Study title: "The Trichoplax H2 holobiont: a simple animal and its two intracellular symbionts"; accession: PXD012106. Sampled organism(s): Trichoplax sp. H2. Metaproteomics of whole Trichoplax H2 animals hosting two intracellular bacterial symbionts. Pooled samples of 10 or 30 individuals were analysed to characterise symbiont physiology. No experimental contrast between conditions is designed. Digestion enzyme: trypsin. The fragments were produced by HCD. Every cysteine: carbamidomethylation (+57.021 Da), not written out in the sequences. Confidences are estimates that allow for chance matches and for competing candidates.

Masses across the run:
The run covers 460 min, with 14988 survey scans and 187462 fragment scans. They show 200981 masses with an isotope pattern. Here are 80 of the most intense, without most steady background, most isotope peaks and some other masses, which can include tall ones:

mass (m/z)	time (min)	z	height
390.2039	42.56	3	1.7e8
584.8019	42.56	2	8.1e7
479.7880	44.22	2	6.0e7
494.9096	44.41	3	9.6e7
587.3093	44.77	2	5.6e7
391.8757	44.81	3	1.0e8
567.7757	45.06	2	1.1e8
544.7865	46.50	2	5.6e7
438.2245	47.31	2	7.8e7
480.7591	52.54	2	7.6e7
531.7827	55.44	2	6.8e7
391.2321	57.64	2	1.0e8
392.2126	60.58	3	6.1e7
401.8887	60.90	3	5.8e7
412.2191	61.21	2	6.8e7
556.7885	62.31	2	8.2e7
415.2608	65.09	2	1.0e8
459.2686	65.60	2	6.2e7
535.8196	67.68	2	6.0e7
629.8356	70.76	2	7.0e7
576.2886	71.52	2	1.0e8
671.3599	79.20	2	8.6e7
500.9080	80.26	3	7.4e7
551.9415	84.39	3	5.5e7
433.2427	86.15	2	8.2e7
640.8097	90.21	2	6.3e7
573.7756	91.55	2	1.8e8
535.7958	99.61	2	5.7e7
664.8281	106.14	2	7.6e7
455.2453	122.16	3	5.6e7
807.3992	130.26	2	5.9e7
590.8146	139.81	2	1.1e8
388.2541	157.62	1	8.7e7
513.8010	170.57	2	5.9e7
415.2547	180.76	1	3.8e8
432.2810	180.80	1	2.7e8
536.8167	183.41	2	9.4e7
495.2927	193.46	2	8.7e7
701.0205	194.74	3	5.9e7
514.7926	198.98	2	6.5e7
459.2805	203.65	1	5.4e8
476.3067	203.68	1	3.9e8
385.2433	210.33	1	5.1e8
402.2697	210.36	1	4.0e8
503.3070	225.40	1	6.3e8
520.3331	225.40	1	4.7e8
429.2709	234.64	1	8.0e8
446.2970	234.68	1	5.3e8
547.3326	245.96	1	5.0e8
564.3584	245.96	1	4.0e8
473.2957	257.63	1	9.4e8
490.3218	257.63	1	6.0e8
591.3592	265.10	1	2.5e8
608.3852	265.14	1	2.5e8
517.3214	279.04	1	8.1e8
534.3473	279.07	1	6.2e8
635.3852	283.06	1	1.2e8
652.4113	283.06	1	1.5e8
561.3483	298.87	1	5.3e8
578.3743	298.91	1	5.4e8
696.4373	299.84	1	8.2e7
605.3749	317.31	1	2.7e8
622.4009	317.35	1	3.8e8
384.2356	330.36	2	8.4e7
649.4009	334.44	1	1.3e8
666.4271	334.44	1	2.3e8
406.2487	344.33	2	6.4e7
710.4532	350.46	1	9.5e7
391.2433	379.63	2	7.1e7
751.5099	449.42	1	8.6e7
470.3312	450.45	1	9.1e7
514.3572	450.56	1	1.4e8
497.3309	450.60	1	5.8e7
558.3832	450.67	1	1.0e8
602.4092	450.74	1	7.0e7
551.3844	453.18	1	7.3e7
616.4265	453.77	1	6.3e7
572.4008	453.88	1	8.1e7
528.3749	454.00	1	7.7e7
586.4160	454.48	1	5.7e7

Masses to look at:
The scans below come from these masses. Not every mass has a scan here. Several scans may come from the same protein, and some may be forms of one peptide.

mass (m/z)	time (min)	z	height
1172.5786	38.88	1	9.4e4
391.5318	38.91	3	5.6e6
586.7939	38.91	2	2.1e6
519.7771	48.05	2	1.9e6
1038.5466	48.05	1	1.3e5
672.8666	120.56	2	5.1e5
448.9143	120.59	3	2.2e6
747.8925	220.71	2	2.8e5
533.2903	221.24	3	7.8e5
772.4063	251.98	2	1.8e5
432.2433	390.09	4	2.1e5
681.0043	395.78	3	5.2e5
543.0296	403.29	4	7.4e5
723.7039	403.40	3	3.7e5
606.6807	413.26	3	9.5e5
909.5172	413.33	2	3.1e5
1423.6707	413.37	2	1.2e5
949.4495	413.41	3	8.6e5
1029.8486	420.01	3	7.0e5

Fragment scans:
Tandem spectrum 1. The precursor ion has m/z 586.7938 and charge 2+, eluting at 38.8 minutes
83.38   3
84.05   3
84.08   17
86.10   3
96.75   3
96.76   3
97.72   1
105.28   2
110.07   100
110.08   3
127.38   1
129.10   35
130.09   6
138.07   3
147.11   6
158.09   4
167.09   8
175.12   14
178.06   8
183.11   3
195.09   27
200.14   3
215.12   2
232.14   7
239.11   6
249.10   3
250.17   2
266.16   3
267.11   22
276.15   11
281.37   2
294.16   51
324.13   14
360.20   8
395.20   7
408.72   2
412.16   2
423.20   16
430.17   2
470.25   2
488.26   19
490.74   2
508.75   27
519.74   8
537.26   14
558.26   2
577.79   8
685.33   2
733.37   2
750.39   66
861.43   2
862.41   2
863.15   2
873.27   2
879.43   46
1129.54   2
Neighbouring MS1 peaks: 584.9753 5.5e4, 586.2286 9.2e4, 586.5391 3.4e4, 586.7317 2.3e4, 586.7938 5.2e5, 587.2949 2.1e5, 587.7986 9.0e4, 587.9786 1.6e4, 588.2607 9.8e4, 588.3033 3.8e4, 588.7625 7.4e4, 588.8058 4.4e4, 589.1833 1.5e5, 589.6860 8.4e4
Ranked matches: {"VGHEYVQQGR": "confident"}
Source protein: Myosin motor domain-containing protein (TRIADDRAFT_20764, B3RQ46, Trichoplax adhaerens)
Explained peaks: imm. H at 110.07; y6 at 750.39; b3 at 294.16; y7 at 879.43; a2 at 129.10; y8²⁺ at 508.75; internal GH at 195.09; internal HE at 267.11; y4 at 488.26; b4 at 423.20; y9²⁺ at 537.26; y1 at 175.12; internal GHE at 324.13; b3-H2O at 276.15; precursor-H2O²⁺ at 577.79; internal GH-CO at 167.09; y3 at 360.20; y2 at 232.14; a4 at 395.20; internal HE-CO at 239.11; y1-NH3 at 158.09; imm. E-H2O at 84.05; a3 at 266.16; internal HE-H2O at 249.10; y4-H2O at 470.25; y7-H2O at 861.43; b6 at 685.33; y7-NH3 at 862.41; internal HEY at 430.17; y6-NH3 at 733.37; internal HEY-H2O at 412.16; y2-NH3 at 215.12

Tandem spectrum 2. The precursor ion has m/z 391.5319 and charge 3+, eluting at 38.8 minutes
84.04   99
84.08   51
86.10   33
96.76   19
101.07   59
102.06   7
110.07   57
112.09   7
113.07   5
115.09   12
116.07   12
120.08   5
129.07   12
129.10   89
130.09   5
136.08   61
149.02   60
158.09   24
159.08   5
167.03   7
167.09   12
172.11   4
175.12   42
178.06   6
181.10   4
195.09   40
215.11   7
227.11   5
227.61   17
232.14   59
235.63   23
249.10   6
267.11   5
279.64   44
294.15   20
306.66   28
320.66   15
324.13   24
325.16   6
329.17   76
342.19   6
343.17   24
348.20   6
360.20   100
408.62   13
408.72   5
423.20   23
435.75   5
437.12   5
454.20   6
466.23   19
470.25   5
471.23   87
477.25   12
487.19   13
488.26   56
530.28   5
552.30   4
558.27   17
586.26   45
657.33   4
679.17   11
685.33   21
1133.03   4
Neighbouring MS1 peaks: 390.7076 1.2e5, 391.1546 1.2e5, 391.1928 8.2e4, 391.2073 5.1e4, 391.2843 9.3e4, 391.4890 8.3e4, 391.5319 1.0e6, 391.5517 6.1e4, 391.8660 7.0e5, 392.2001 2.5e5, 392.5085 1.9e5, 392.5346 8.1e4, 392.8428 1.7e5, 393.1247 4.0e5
The same neutral mass as scan 1, at another charge and at about the same time. The peaks in common include scan 1's b3, b4, b6, y1, y2, y3 and y4.
Ranked matches: {"VGHEYVQQGR": "confident"}
Source protein: Myosin motor domain-containing protein (TRIADDRAFT_20764, B3RQ46, Trichoplax adhaerens)
Explained peaks: y3 at 360.20; imm. E-H2O at 84.04; a2 at 129.10; b8²⁺ at 471.23; imm. Y at 136.08; y2 at 232.14; imm. Q at 101.07; imm. H at 110.07; y4 at 488.26; b5 at 586.26; y1 at 175.12; internal GH at 195.09; b6²⁺ at 343.17; internal GHE at 324.13; y1-NH3 at 158.09; b4 at 423.20; b6 at 685.33; b3 at 294.15; a5 at 558.27; internal GHEY at 487.19; internal GH-CO at 167.09; imm. R-NH3 at 112.09; y2-NH3 at 215.11; imm. E at 102.06; internal HE-H2O at 249.10; y3-H2O at 342.19; y4-H2O at 470.25; internal HE at 267.11; a6 at 657.33

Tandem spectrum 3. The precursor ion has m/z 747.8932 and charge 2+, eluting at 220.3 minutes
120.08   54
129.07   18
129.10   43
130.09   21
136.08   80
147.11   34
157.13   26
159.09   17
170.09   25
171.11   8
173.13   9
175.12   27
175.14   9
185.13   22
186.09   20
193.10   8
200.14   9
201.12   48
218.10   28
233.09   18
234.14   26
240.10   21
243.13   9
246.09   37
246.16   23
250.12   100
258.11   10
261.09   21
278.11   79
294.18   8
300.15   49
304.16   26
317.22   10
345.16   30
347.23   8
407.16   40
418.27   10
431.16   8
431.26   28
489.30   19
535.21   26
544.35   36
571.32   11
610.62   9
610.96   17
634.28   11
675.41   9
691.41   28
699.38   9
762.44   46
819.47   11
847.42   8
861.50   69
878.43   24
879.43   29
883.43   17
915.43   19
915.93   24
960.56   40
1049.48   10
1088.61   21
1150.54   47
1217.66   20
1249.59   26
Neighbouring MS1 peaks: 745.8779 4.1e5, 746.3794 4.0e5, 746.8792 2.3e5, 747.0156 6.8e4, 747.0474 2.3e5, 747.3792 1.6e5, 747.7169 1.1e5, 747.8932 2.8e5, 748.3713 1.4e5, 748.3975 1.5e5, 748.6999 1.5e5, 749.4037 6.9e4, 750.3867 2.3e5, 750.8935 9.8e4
Ranked matches: {"NYEQVVSSVAALSK": "confident"}
Source protein: Myosin motor domain-containing protein (TRIADDRAFT_20764, B3RQ46, Trichoplax adhaerens)
Explained peaks: a2 at 250.12; imm. Y at 136.08; b2 at 278.11; y9 at 861.50; internal LS at 201.12; y8 at 762.44; y1-H2O at 129.10; y10 at 960.56; b3 at 407.16; y1 at 147.11; y9²⁺ at 431.26; internal AL-CO at 157.13; y2 at 234.14; b4 at 535.21; internal AL at 185.13; y1-NH3 at 130.09; internal EQ-H2O at 240.10; b2-NH3 at 261.09; y5 at 489.30; b5 at 634.28; internal EQ at 258.11; y4 at 418.27; internal LS-CO at 173.13; internal VA at 171.11; y3 at 347.23

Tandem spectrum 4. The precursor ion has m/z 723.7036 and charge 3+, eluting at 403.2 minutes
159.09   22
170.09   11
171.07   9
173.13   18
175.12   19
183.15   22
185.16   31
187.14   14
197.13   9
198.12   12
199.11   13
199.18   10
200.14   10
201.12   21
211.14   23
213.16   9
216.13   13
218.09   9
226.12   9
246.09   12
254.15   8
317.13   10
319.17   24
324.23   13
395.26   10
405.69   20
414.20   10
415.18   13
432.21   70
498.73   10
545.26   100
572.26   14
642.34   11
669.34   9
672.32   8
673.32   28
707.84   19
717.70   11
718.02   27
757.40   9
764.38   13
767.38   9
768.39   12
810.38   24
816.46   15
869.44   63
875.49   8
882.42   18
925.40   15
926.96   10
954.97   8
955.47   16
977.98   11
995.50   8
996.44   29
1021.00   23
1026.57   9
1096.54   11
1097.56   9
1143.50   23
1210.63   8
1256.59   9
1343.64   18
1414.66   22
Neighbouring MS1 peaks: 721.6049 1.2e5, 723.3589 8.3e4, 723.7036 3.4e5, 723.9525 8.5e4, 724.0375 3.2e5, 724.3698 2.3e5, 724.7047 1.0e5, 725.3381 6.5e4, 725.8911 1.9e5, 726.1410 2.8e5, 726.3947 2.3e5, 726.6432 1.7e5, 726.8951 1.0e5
Ranked matches: {"KSTDPIIASLFADHQPEGSR": "confident"}
Source protein: Myosin motor domain-containing protein (TRIADDRAFT_20764, B3RQ46, Trichoplax adhaerens)
Explained peaks: y5 at 545.26; b4 at 432.21; y16²⁺ at 869.44; y9 at 996.44; y6 at 673.32; precursor-NH3³⁺ at 718.02; y3 at 319.17; y7 at 810.38; y10 at 1143.50; internal PI at 211.14; y19²⁺ at 1021.00; internal PI-CO at 183.15; b3²⁺ at 159.09; y13 at 1414.66; internal SL at 201.12; y7²⁺ at 405.69; y13²⁺ at 707.84; y1 at 175.12; internal SL-CO at 173.13; y12 at 1343.64; y8 at 925.40; y10²⁺ at 572.26; b4-NH3 at 415.18; b2-NH3 at 199.11; b2 at 216.13; internal PII at 324.23; y14²⁺ at 764.38; b2-H2O at 198.12; precursor-H2O³⁺ at 717.70; b6 at 642.34; b4-H2O at 414.20; y17²⁺ at 926.96; y9²⁺ at 498.73; internal PIIA at 395.26; internal QP at 226.12; y11 at 1256.59; b10 at 1026.57; y12²⁺ at 672.32

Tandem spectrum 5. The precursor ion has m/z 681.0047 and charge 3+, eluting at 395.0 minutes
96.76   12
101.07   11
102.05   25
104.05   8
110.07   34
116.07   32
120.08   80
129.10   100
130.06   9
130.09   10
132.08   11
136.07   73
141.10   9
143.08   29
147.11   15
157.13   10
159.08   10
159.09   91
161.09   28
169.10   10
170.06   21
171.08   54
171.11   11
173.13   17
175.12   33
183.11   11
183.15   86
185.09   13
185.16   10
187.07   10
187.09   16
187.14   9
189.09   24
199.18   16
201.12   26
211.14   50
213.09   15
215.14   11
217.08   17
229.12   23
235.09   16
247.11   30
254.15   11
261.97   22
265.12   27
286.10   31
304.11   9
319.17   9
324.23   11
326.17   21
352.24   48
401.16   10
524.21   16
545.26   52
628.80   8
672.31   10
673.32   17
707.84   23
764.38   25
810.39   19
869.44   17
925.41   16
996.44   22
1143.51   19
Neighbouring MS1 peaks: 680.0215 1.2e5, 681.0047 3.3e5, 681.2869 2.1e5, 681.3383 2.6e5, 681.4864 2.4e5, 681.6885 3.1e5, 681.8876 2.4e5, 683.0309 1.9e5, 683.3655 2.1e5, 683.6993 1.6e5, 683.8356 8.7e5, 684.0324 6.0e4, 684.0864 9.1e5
Relative to scan 4, the neutral mass is about 128.10 Da lighter. The peaks in common include scan 4's y7, y8, y9, y10, y12²⁺, y13²⁺, y14²⁺ and y16²⁺. Shifted by that mass: that scan's b4 to 304.11 (b3 here).
Ranked matches: {"STDPIIASLFADHQPEGSR": "confident"}
Source protein: Myosin motor domain-containing protein (TRIADDRAFT_20764, B3RQ46, Trichoplax adhaerens)
Explained peaks: imm. F at 120.08; b2-H2O at 171.08; y5 at 545.26; imm. H at 110.07; y1 at 175.12; b3-H2O at 286.10; a2 at 161.09; imm. E at 102.05; y14²⁺ at 764.38; b2 at 189.09; y13²⁺ at 707.84; y9 at 996.44; internal DPI at 326.17; y7 at 810.39; y10 at 1143.51; y16²⁺ at 869.44; y6 at 673.32; y8 at 925.41; internal PII at 324.23; imm. Q at 101.07; b4 at 401.16; y12²⁺ at 672.31; y3 at 319.17; b3 at 304.11; y11²⁺ at 628.80

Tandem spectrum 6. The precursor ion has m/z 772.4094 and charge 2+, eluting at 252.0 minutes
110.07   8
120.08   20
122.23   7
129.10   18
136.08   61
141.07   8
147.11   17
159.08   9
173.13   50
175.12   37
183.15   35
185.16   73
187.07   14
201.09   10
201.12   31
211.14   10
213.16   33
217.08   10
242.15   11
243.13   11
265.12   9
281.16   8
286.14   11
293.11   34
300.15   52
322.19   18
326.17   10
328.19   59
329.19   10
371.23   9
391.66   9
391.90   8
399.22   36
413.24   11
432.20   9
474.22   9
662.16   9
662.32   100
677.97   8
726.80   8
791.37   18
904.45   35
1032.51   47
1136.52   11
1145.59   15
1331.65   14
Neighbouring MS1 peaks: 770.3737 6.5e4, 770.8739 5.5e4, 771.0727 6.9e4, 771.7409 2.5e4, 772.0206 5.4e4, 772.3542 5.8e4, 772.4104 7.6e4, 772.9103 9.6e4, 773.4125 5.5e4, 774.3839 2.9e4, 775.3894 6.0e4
Ranked matches: {"LVDALQLEPNEFR": "confident"}
Source protein: Myosin motor domain-containing protein (TRIADDRAFT_20764, B3RQ46, Trichoplax adhaerens)
Explained peaks: y5 at 662.32; a2 at 185.16; b3 at 328.19; internal DAL at 300.15; y8 at 1032.51; y1 at 175.12; b4 at 399.22; y7 at 904.45; b2 at 213.16; imm. F at 120.08; y6 at 791.37; y2 at 322.19; y9 at 1145.59; internal DA at 187.07; y11 at 1331.65; internal LE at 243.13; internal LQ at 242.15; internal VDA at 286.14; a4 at 371.23; internal DA-CO at 159.08

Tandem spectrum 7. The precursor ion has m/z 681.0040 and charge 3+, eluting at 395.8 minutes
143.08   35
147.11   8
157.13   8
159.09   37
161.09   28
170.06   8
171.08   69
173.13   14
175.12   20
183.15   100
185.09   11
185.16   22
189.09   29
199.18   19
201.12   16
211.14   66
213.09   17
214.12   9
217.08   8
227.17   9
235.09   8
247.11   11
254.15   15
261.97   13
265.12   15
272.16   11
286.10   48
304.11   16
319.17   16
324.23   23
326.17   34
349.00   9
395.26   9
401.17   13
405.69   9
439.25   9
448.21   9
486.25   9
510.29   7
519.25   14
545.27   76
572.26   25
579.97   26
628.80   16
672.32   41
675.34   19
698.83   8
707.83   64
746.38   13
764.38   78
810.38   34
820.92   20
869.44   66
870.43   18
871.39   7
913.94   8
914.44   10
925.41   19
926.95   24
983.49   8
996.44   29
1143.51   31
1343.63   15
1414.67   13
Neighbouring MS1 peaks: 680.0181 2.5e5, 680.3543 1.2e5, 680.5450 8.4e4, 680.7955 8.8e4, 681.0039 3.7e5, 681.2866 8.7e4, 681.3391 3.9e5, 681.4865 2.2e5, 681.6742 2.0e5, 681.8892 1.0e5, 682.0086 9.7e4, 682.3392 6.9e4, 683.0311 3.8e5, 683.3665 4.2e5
The same precursor as scan 5. Recurring here: scan 5's y8, y9, y10, y11²⁺, y12²⁺, y13²⁺, y14²⁺ and y16²⁺.
Ranked matches: {"STDPIIASLFADHQPEGSR": "confident"}
Source protein: Myosin motor domain-containing protein (TRIADDRAFT_20764, B3RQ46, Trichoplax adhaerens)
Explained peaks: internal PI-CO at 183.15; y14²⁺ at 764.38; y5 at 545.27; b2-H2O at 171.08; y16²⁺ at 869.44; internal PI at 211.14; y13²⁺ at 707.83; b3-H2O at 286.10; y12²⁺ at 672.32; y7 at 810.38; internal DPI at 326.17; y10 at 1143.51; y9 at 996.44; b2 at 189.09; a2 at 161.09; y16³⁺ at 579.97; y10²⁺ at 572.26; y17²⁺ at 926.95; internal PII at 324.23; y1 at 175.12; y15²⁺ at 820.92; internal II-CO at 199.18; y8 at 925.41; internal DP at 213.09; b3 at 304.11; y3 at 319.17; internal SL at 201.12; y11²⁺ at 628.80; y12 at 1343.63; internal IAS-H2O at 254.15; internal SL-CO at 173.13; y13 at 1414.67; b4 at 401.17; internal DP-CO at 185.09; internal IAS at 272.16; internal II at 227.17; y7²⁺ at 405.69; internal PIIA at 395.26; y4 at 448.21; internal DPII at 439.25; internal TD at 217.08; y13-H2O²⁺ at 698.83

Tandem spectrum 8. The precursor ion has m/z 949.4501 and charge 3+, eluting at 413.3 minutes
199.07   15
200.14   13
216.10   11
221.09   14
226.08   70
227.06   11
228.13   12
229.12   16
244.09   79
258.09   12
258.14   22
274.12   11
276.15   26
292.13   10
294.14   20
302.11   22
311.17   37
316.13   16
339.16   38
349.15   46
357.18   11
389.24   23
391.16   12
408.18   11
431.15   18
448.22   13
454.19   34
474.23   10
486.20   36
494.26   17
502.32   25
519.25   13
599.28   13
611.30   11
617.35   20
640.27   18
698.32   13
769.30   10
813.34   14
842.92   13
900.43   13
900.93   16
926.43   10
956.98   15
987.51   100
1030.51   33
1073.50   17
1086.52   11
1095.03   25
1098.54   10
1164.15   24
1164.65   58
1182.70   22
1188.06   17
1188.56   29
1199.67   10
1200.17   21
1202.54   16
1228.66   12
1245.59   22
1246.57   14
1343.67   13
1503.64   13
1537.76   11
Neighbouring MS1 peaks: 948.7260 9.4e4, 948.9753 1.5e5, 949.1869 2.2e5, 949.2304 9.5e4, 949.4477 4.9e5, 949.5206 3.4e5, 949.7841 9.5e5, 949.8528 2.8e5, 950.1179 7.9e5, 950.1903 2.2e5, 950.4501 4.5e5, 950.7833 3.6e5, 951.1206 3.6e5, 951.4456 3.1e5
Ranked matches: {"ENIDWEFIDFGHDLQPCIDLIEK": "confident"}
Source protein: Myosin motor domain-containing protein (TRIADDRAFT_20764, B3RQ46, Trichoplax adhaerens)
Explained peaks: y8 at 987.51; b2 at 244.09; b2-H2O at 226.08; b3-H2O at 339.16; internal PCID at 486.20; b4-H2O at 454.19; y17²⁺ at 1030.51; y19²⁺ isotope at 1188.56; y2 at 276.15; y4 at 502.32; y18²⁺ at 1095.03; y3 at 389.24; y20²⁺ at 1245.59; internal DW at 302.11; y2-H2O at 258.14; y5 at 617.35; internal DWE at 431.15; b5-H2O at 640.27; y19²⁺ at 1188.06; y8²⁺ at 494.26; y15²⁺ isotope at 900.93; internal WE at 316.13; internal ID at 229.12; y16²⁺ at 956.98; b12 at 1503.64; internal PCIDL at 599.28; y14²⁺ at 842.92; internal NI-CO at 200.14; y11 at 1343.67; y15²⁺ at 900.43; internal NI at 228.13; y10 at 1228.66; internal PC at 258.09; y13 at 1537.76; internal DW-CO at 274.12; a2 at 216.10; y18-NH3²⁺ at 1086.52; b3 at 357.18; b2-NH3 at 227.06; b6-H2O at 769.30; y9-NH3 at 1098.54
Probably co-isolated: GYQVAPAELEAILNGHPAVLESAVIGVK, 3+, precursor 949.19. Ions: b2 at 221.09; b3 at 349.15; b4 at 448.22; b5 at 519.25; y12 at 1182.70

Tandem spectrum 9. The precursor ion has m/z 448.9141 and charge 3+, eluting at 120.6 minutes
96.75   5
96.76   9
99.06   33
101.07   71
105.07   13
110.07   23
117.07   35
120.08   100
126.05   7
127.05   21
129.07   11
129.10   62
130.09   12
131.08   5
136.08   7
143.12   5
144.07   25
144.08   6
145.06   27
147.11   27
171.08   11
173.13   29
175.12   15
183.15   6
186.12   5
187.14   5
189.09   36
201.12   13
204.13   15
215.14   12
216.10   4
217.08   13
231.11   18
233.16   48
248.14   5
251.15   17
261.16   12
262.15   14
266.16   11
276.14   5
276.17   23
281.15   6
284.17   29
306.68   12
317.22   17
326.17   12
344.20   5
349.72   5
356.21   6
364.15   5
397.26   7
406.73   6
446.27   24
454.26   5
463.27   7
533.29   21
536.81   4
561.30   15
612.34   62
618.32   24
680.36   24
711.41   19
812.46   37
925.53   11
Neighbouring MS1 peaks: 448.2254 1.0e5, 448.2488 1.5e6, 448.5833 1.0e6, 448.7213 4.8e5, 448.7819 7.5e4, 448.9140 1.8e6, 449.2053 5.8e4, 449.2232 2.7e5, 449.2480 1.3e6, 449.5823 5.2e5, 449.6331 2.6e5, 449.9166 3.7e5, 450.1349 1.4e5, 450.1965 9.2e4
Ranked matches: {"GSQFLTVSQLHK": "confident"}
Source protein: Myosin motor domain-containing protein (TRIADDRAFT_20764, B3RQ46, Trichoplax adhaerens)
Explained peaks: imm. F at 120.08; imm. Q at 101.07; y1-H2O at 129.10; y5 at 612.34; y7 at 812.46; a2 at 117.07; y2 at 284.17; y1 at 147.11; b2 at 145.06; imm. H at 110.07; b2-H2O at 127.05; y6 at 711.41; y1-NH3 at 130.09; y5²⁺ at 306.68; y2-H2O at 266.16; y8 at 925.53; y8²⁺ at 463.27; y3 at 397.26; y6²⁺ at 356.21; y7²⁺ at 406.73; y9²⁺ at 536.81
Probably co-isolated: DTFTDLGK, 2+, precursor 448.72. Ions: y2 at 204.13; b2 at 217.08; y3 at 317.22; b3 at 364.15; y5 at 533.29; y6 at 680.36

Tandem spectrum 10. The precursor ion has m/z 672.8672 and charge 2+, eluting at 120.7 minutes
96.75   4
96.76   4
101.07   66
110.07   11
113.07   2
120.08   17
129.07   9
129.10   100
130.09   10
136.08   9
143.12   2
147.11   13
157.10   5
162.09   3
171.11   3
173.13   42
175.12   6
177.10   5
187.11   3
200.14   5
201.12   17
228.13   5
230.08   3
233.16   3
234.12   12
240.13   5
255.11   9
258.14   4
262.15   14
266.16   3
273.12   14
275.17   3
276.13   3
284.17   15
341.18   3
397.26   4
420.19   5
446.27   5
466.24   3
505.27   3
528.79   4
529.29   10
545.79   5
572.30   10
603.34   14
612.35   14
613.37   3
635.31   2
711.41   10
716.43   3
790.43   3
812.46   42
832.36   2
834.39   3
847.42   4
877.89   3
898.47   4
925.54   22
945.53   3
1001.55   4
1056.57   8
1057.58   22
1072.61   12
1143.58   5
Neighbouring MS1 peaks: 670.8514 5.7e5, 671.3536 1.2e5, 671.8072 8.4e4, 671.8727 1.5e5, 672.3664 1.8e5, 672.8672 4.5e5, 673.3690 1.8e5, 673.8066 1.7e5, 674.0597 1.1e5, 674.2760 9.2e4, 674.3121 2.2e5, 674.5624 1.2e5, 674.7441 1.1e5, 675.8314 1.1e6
The same neutral mass as scan 9, at another charge and at about the same time. Shared peaks include scan 9's y1, y2, y3, y5, y6, y7 and y8.
Ranked matches: {"GSQFLTVSQLHK": "confident"}
Source protein: Myosin motor domain-containing protein (TRIADDRAFT_20764, B3RQ46, Trichoplax adhaerens)
Explained peaks: y1-H2O at 129.10; imm. Q at 101.07; y7 at 812.46; y8 at 925.54; imm. F at 120.08; y2 at 284.17; y5 at 612.35; b3 at 273.12; y1 at 147.11; y9 at 1072.61; imm. H at 110.07; y1-NH3 at 130.09; y6 at 711.41; b3-H2O at 255.11; b4 at 420.19; y3 at 397.26; y2-H2O at 266.16; internal SQLH at 466.24

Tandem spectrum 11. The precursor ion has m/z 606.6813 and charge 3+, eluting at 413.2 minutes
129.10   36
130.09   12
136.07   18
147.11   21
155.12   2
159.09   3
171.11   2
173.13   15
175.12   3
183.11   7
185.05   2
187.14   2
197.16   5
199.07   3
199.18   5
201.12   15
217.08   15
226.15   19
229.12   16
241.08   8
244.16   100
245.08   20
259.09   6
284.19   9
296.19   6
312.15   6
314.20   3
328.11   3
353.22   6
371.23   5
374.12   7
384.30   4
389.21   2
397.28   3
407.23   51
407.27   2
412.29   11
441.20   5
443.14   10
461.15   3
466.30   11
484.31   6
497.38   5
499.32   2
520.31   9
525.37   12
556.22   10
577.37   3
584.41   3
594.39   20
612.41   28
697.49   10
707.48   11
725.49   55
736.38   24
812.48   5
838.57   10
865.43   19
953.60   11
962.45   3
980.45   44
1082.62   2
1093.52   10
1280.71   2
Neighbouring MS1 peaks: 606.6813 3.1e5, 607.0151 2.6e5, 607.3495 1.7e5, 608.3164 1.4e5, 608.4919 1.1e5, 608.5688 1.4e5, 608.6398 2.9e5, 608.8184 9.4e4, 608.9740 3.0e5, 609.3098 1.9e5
Ranked matches: {"KLGILSILDEESIYPK": "confident"}
Source protein: Myosin motor domain-containing protein (TRIADDRAFT_20764, B3RQ46, Trichoplax adhaerens)
Explained peaks: y2 at 244.16; b7 at 725.49; y3 at 407.23; y8 at 980.45; y1-H2O at 129.10; b6 at 612.41; y6 at 736.38; y1 at 147.11; b6-H2O at 594.39; internal DE at 245.08; y2-H2O at 226.15; y7 at 865.43; imm. Y at 136.07; internal LD at 229.12; internal LS at 201.12; internal ES at 217.08; internal LS-CO at 173.13; b5 at 525.37; y1-NH3 at 130.09; b4 at 412.29; b7-H2O at 707.48; b9 at 953.60; b8 at 838.57; a7 at 697.49; y9 at 1093.52; internal LGI at 284.19; y4 at 520.31; internal EE-H2O at 241.08; internal LS-H2O at 183.11; internal DEE at 374.12; internal ILS-H2O at 296.19; internal EE at 259.09; a5 at 497.38; internal GILS at 371.23; a4 at 384.30; internal DEES at 461.15; a6 at 584.41; internal ES-H2O at 199.07; internal ILS at 314.20; internal LGIL at 397.28; y8-H2O at 962.45; y3-H2O at 389.21; b12-H2O at 1280.71; internal LG at 171.11

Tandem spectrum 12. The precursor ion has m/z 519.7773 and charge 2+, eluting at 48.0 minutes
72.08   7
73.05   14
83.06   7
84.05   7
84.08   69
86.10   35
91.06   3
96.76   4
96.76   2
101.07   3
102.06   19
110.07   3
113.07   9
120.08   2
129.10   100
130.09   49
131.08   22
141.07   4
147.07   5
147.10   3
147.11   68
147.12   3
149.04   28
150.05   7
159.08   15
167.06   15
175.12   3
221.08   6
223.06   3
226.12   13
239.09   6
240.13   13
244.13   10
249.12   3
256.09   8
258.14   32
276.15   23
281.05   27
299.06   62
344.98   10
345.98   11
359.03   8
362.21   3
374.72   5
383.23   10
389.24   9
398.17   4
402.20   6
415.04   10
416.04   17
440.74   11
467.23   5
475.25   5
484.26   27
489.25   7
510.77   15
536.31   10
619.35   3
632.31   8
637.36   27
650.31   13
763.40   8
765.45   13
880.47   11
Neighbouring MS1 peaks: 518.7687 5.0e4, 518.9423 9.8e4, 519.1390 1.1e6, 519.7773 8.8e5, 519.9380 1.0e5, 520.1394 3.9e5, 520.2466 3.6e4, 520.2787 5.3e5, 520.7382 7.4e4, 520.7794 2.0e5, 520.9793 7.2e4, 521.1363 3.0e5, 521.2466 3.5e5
Ranked matches: {"ASDKTFIEK": "confident"}
Source protein: Myosin motor domain-containing protein (TRIADDRAFT_20764, B3RQ46, Trichoplax adhaerens)
Explained peaks: y1-H2O at 129.10; imm. K-NH3 at 84.08; y1 at 147.11; y1-NH3 at 130.09; imm. L/I at 86.10; y2-H2O at 258.14; y8²⁺ at 484.26; y5 at 637.36; y2 at 276.15; a2 at 131.08; imm. E at 102.06; b2 at 159.08; precursor-H2O²⁺ at 510.77; b6 at 650.31; y6 at 765.45; y7²⁺ at 440.74; y7 at 880.47; y6²⁺ at 383.23; internal DK at 244.13; y4 at 536.31; y3 at 389.24; b6-H2O at 632.31; b7 at 763.40; b3-H2O at 256.09; imm. E-H2O at 84.05; b4 at 402.20; y8-H2O²⁺ at 475.25; y6-NH3²⁺ at 374.72; b2-H2O at 141.07; internal TF at 249.12; internal TFI at 362.21; y5-H2O at 619.35; imm. F at 120.08

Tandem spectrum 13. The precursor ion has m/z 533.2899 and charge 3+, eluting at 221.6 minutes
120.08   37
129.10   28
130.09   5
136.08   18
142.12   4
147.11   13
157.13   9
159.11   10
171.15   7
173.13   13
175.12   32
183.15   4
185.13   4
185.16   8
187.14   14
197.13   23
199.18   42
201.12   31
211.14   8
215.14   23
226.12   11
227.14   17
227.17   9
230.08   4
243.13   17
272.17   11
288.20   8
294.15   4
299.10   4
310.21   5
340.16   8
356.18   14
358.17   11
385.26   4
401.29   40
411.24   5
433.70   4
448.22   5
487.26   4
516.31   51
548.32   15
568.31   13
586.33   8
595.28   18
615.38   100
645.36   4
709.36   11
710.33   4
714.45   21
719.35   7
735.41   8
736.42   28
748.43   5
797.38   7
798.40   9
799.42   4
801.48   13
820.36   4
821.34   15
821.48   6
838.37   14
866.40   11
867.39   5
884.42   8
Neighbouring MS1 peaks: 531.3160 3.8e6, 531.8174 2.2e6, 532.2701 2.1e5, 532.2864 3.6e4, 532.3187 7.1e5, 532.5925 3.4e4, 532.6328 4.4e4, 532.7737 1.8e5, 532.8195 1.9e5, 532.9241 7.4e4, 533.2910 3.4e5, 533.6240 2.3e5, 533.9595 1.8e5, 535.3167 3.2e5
Ranked matches: {"NKDPLNDSVVDLLR": "confident"}
Source protein: Myosin motor domain-containing protein (TRIADDRAFT_20764, B3RQ46, Trichoplax adhaerens)
Explained peaks: y5 at 615.38; y4 at 516.31; y3 at 401.29; y1 at 175.12; y6 at 714.45; b5 at 568.31; y7 at 801.48; b2-NH3 at 226.12; b3 at 358.17; b8-H2O at 866.40; b8 at 884.42; y2 at 288.20; b3-H2O at 340.16; b7 at 797.38; b8-NH3 at 867.39; b8-H2O²⁺ at 433.70

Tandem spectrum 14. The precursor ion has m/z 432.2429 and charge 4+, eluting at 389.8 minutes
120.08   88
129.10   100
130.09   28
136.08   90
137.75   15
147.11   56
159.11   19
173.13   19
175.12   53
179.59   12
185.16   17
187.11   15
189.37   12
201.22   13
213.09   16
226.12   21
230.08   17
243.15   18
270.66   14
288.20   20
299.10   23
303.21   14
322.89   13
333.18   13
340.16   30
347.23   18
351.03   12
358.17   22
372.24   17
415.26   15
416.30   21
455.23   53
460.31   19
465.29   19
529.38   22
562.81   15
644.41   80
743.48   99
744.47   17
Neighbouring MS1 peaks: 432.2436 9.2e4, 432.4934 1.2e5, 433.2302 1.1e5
Against scan 13, the neutral mass is about 128.09 Da heavier. Recurring here: scan 13's b3. Moved by the same mass: scan 13's y1 to 303.21 (y2 here), y2 to 416.30 (y3 here), y3 to 529.38 (y4 here), y4 to 644.41 (y5 here), y5 to 743.48 (y6 here).
Ranked matches: {"NKDPLNDSVVDLLRK": "confident"}
Source protein: Myosin motor domain-containing protein (TRIADDRAFT_20764, B3RQ46, Trichoplax adhaerens)
Explained peaks: y1-H2O at 129.10; y6 at 743.48; y5 at 644.41; y1 at 147.11; b4 at 455.23; b3-H2O at 340.16; y1-NH3 at 130.09; y4 at 529.38; b3 at 358.17; y3 at 416.30; b2-NH3 at 226.12; y8²⁺ at 465.29; internal SV-CO at 159.11; b2 at 243.15; internal ND at 230.08; y6²⁺ at 372.24; internal DP at 213.09; internal SV at 187.11; y2 at 303.21; b3²⁺ at 179.59

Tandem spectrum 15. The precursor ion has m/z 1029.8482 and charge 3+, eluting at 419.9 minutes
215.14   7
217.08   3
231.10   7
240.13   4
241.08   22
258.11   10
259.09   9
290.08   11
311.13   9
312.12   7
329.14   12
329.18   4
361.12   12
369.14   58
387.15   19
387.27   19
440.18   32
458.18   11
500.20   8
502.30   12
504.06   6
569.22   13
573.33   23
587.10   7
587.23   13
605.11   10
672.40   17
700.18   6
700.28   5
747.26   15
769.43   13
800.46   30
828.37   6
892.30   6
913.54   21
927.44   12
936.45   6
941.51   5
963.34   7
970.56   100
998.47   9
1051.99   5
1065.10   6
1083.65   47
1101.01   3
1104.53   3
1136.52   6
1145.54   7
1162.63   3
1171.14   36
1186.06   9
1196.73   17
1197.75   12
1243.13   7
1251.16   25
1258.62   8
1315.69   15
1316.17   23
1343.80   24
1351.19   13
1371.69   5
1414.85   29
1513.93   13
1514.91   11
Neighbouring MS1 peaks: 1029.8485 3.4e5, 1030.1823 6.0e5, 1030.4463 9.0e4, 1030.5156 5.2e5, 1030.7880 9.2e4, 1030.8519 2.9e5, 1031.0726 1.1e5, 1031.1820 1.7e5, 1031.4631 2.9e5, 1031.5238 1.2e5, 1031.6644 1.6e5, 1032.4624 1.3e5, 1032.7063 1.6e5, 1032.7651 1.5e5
Ranked matches: {"EEQAECPDTADAEKVAFLLGIQVADLVR": "confident"}
Source protein: Myosin motor domain-containing protein (TRIADDRAFT_20764, B3RQ46, Trichoplax adhaerens)
Explained peaks: y9 at 970.56; b3-H2O at 369.14; y10 at 1083.65; y22²⁺ at 1171.14; b4-H2O at 440.18; y7 at 800.46; y13 at 1414.85; y23²⁺ at 1251.16; y12 at 1343.80; y5 at 573.33; b2-H2O at 241.08; y8 at 913.54; y3 at 387.27; b3 at 387.15; y11 at 1196.73; y6 at 672.40; b6 at 747.26; b5 at 587.23; y25²⁺ at 1351.19; b5-H2O at 569.22; y4 at 502.30; internal EQA at 329.14; internal AEC at 361.12; b4 at 458.18; internal EC at 290.08; internal EQ at 258.11; b2 at 259.09; internal EQA-H2O at 311.13; internal PDTAD at 500.20; a2 at 231.10; y20²⁺ at 1065.10; internal AEK at 329.18; internal DT at 217.08; y22-NH3²⁺ at 1162.63

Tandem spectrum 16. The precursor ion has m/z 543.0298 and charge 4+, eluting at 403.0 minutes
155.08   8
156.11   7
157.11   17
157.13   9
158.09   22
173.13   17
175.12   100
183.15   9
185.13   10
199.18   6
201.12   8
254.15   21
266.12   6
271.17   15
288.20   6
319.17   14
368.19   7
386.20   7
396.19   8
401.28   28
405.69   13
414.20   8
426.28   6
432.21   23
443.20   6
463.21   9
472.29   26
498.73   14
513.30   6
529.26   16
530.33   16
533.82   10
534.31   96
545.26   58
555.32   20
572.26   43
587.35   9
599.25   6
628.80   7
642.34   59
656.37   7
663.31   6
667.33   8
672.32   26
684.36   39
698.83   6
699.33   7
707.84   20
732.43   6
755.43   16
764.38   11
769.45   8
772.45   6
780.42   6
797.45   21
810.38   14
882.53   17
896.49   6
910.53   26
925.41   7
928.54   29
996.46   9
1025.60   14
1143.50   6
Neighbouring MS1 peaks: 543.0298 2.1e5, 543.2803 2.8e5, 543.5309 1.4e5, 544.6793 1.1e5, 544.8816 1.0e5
The same neutral mass as scan 4, at another charge and at about the same time. Shared peaks include scan 4's y7²⁺, y8, y9²⁺, y10, y10²⁺, y12²⁺, y13²⁺ and y14²⁺.
Ranked matches: {"KSTDPIIASLFADHQPEGSR": "confident"}
Source protein: Myosin motor domain-containing protein (TRIADDRAFT_20764, B3RQ46, Trichoplax adhaerens)
Explained peaks: y1 at 175.12; b6 at 642.34; y5 at 545.26; y10²⁺ at 572.26; y12²⁺ at 672.32; b4 at 432.21; y1-NH3 at 158.09; y13²⁺ at 707.84; y1-H2O at 157.11; internal SL-CO at 173.13; b5 at 529.26; b7 at 755.43; y9²⁺ at 498.73; y7 at 810.38; y3 at 319.17; y7²⁺ at 405.69; y14²⁺ at 764.38; internal IA at 185.13; internal IA-CO at 157.13; y8²⁺ at 463.21; internal SL at 201.12; b4-H2O at 414.20; y11²⁺ at 628.80; y8 at 925.41; y13-NH3²⁺ at 699.33; y12-H2O²⁺ at 663.31; internal HQ at 266.12; y10 at 1143.50; y13-H2O²⁺ at 698.83

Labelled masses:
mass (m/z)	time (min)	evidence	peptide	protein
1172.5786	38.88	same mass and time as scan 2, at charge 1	VGHEYVQQGR	Myosin motor domain-containing protein (B3RQ46)
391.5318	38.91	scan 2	VGHEYVQQGR	Myosin motor domain-containing protein (B3RQ46)
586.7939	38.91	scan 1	VGHEYVQQGR	Myosin motor domain-containing protein (B3RQ46)
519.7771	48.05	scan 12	ASDKTFIEK	Myosin motor domain-containing protein (B3RQ46)
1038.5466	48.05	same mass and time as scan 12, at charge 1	ASDKTFIEK	Myosin motor domain-containing protein (B3RQ46)
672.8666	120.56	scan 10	GSQFLTVSQLHK	Myosin motor domain-containing protein (B3RQ46)
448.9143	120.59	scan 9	GSQFLTVSQLHK	Myosin motor domain-containing protein (B3RQ46)
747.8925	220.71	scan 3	NYEQVVSSVAALSK	Myosin motor domain-containing protein (B3RQ46)
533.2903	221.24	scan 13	NKDPLNDSVVDLLR	Myosin motor domain-containing protein (B3RQ46)
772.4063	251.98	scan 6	LVDALQLEPNEFR	Myosin motor domain-containing protein (B3RQ46)
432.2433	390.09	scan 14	NKDPLNDSVVDLLRK	Myosin motor domain-containing protein (B3RQ46)
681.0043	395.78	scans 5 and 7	STDPIIASLFADHQPEGSR	Myosin motor domain-containing protein (B3RQ46)
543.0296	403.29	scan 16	KSTDPIIASLFADHQPEGSR	Myosin motor domain-containing protein (B3RQ46)
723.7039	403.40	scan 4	KSTDPIIASLFADHQPEGSR	Myosin motor domain-containing protein (B3RQ46)
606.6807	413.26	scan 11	KLGILSILDEESIYPK	Myosin motor domain-containing protein (B3RQ46)
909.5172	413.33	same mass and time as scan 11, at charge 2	KLGILSILDEESIYPK	Myosin motor domain-containing protein (B3RQ46)
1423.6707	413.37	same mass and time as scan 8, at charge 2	ENIDWEFIDFGHDLQPCIDLIEK	Myosin motor domain-containing protein (B3RQ46)
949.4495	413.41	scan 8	ENIDWEFIDFGHDLQPCIDLIEK	Myosin motor domain-containing protein (B3RQ46)
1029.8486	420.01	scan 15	EEQAECPDTADAEKVAFLLGIQVADLVR	Myosin motor domain-containing protein (B3RQ46)

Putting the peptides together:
- Scans 1, 2, 3, 4, 5, 6, 7, 8, 9, 10, 11, 12, 13, 14, 15 and 16: 12 peptides of Myosin motor domain-containing protein (TRIADDRAFT_20764, B3RQ46, Trichoplax adhaerens). These scans cover residues 354-381, 390-413, 488-535, 580-613, 616-627 and 720-732 of its 850 residues.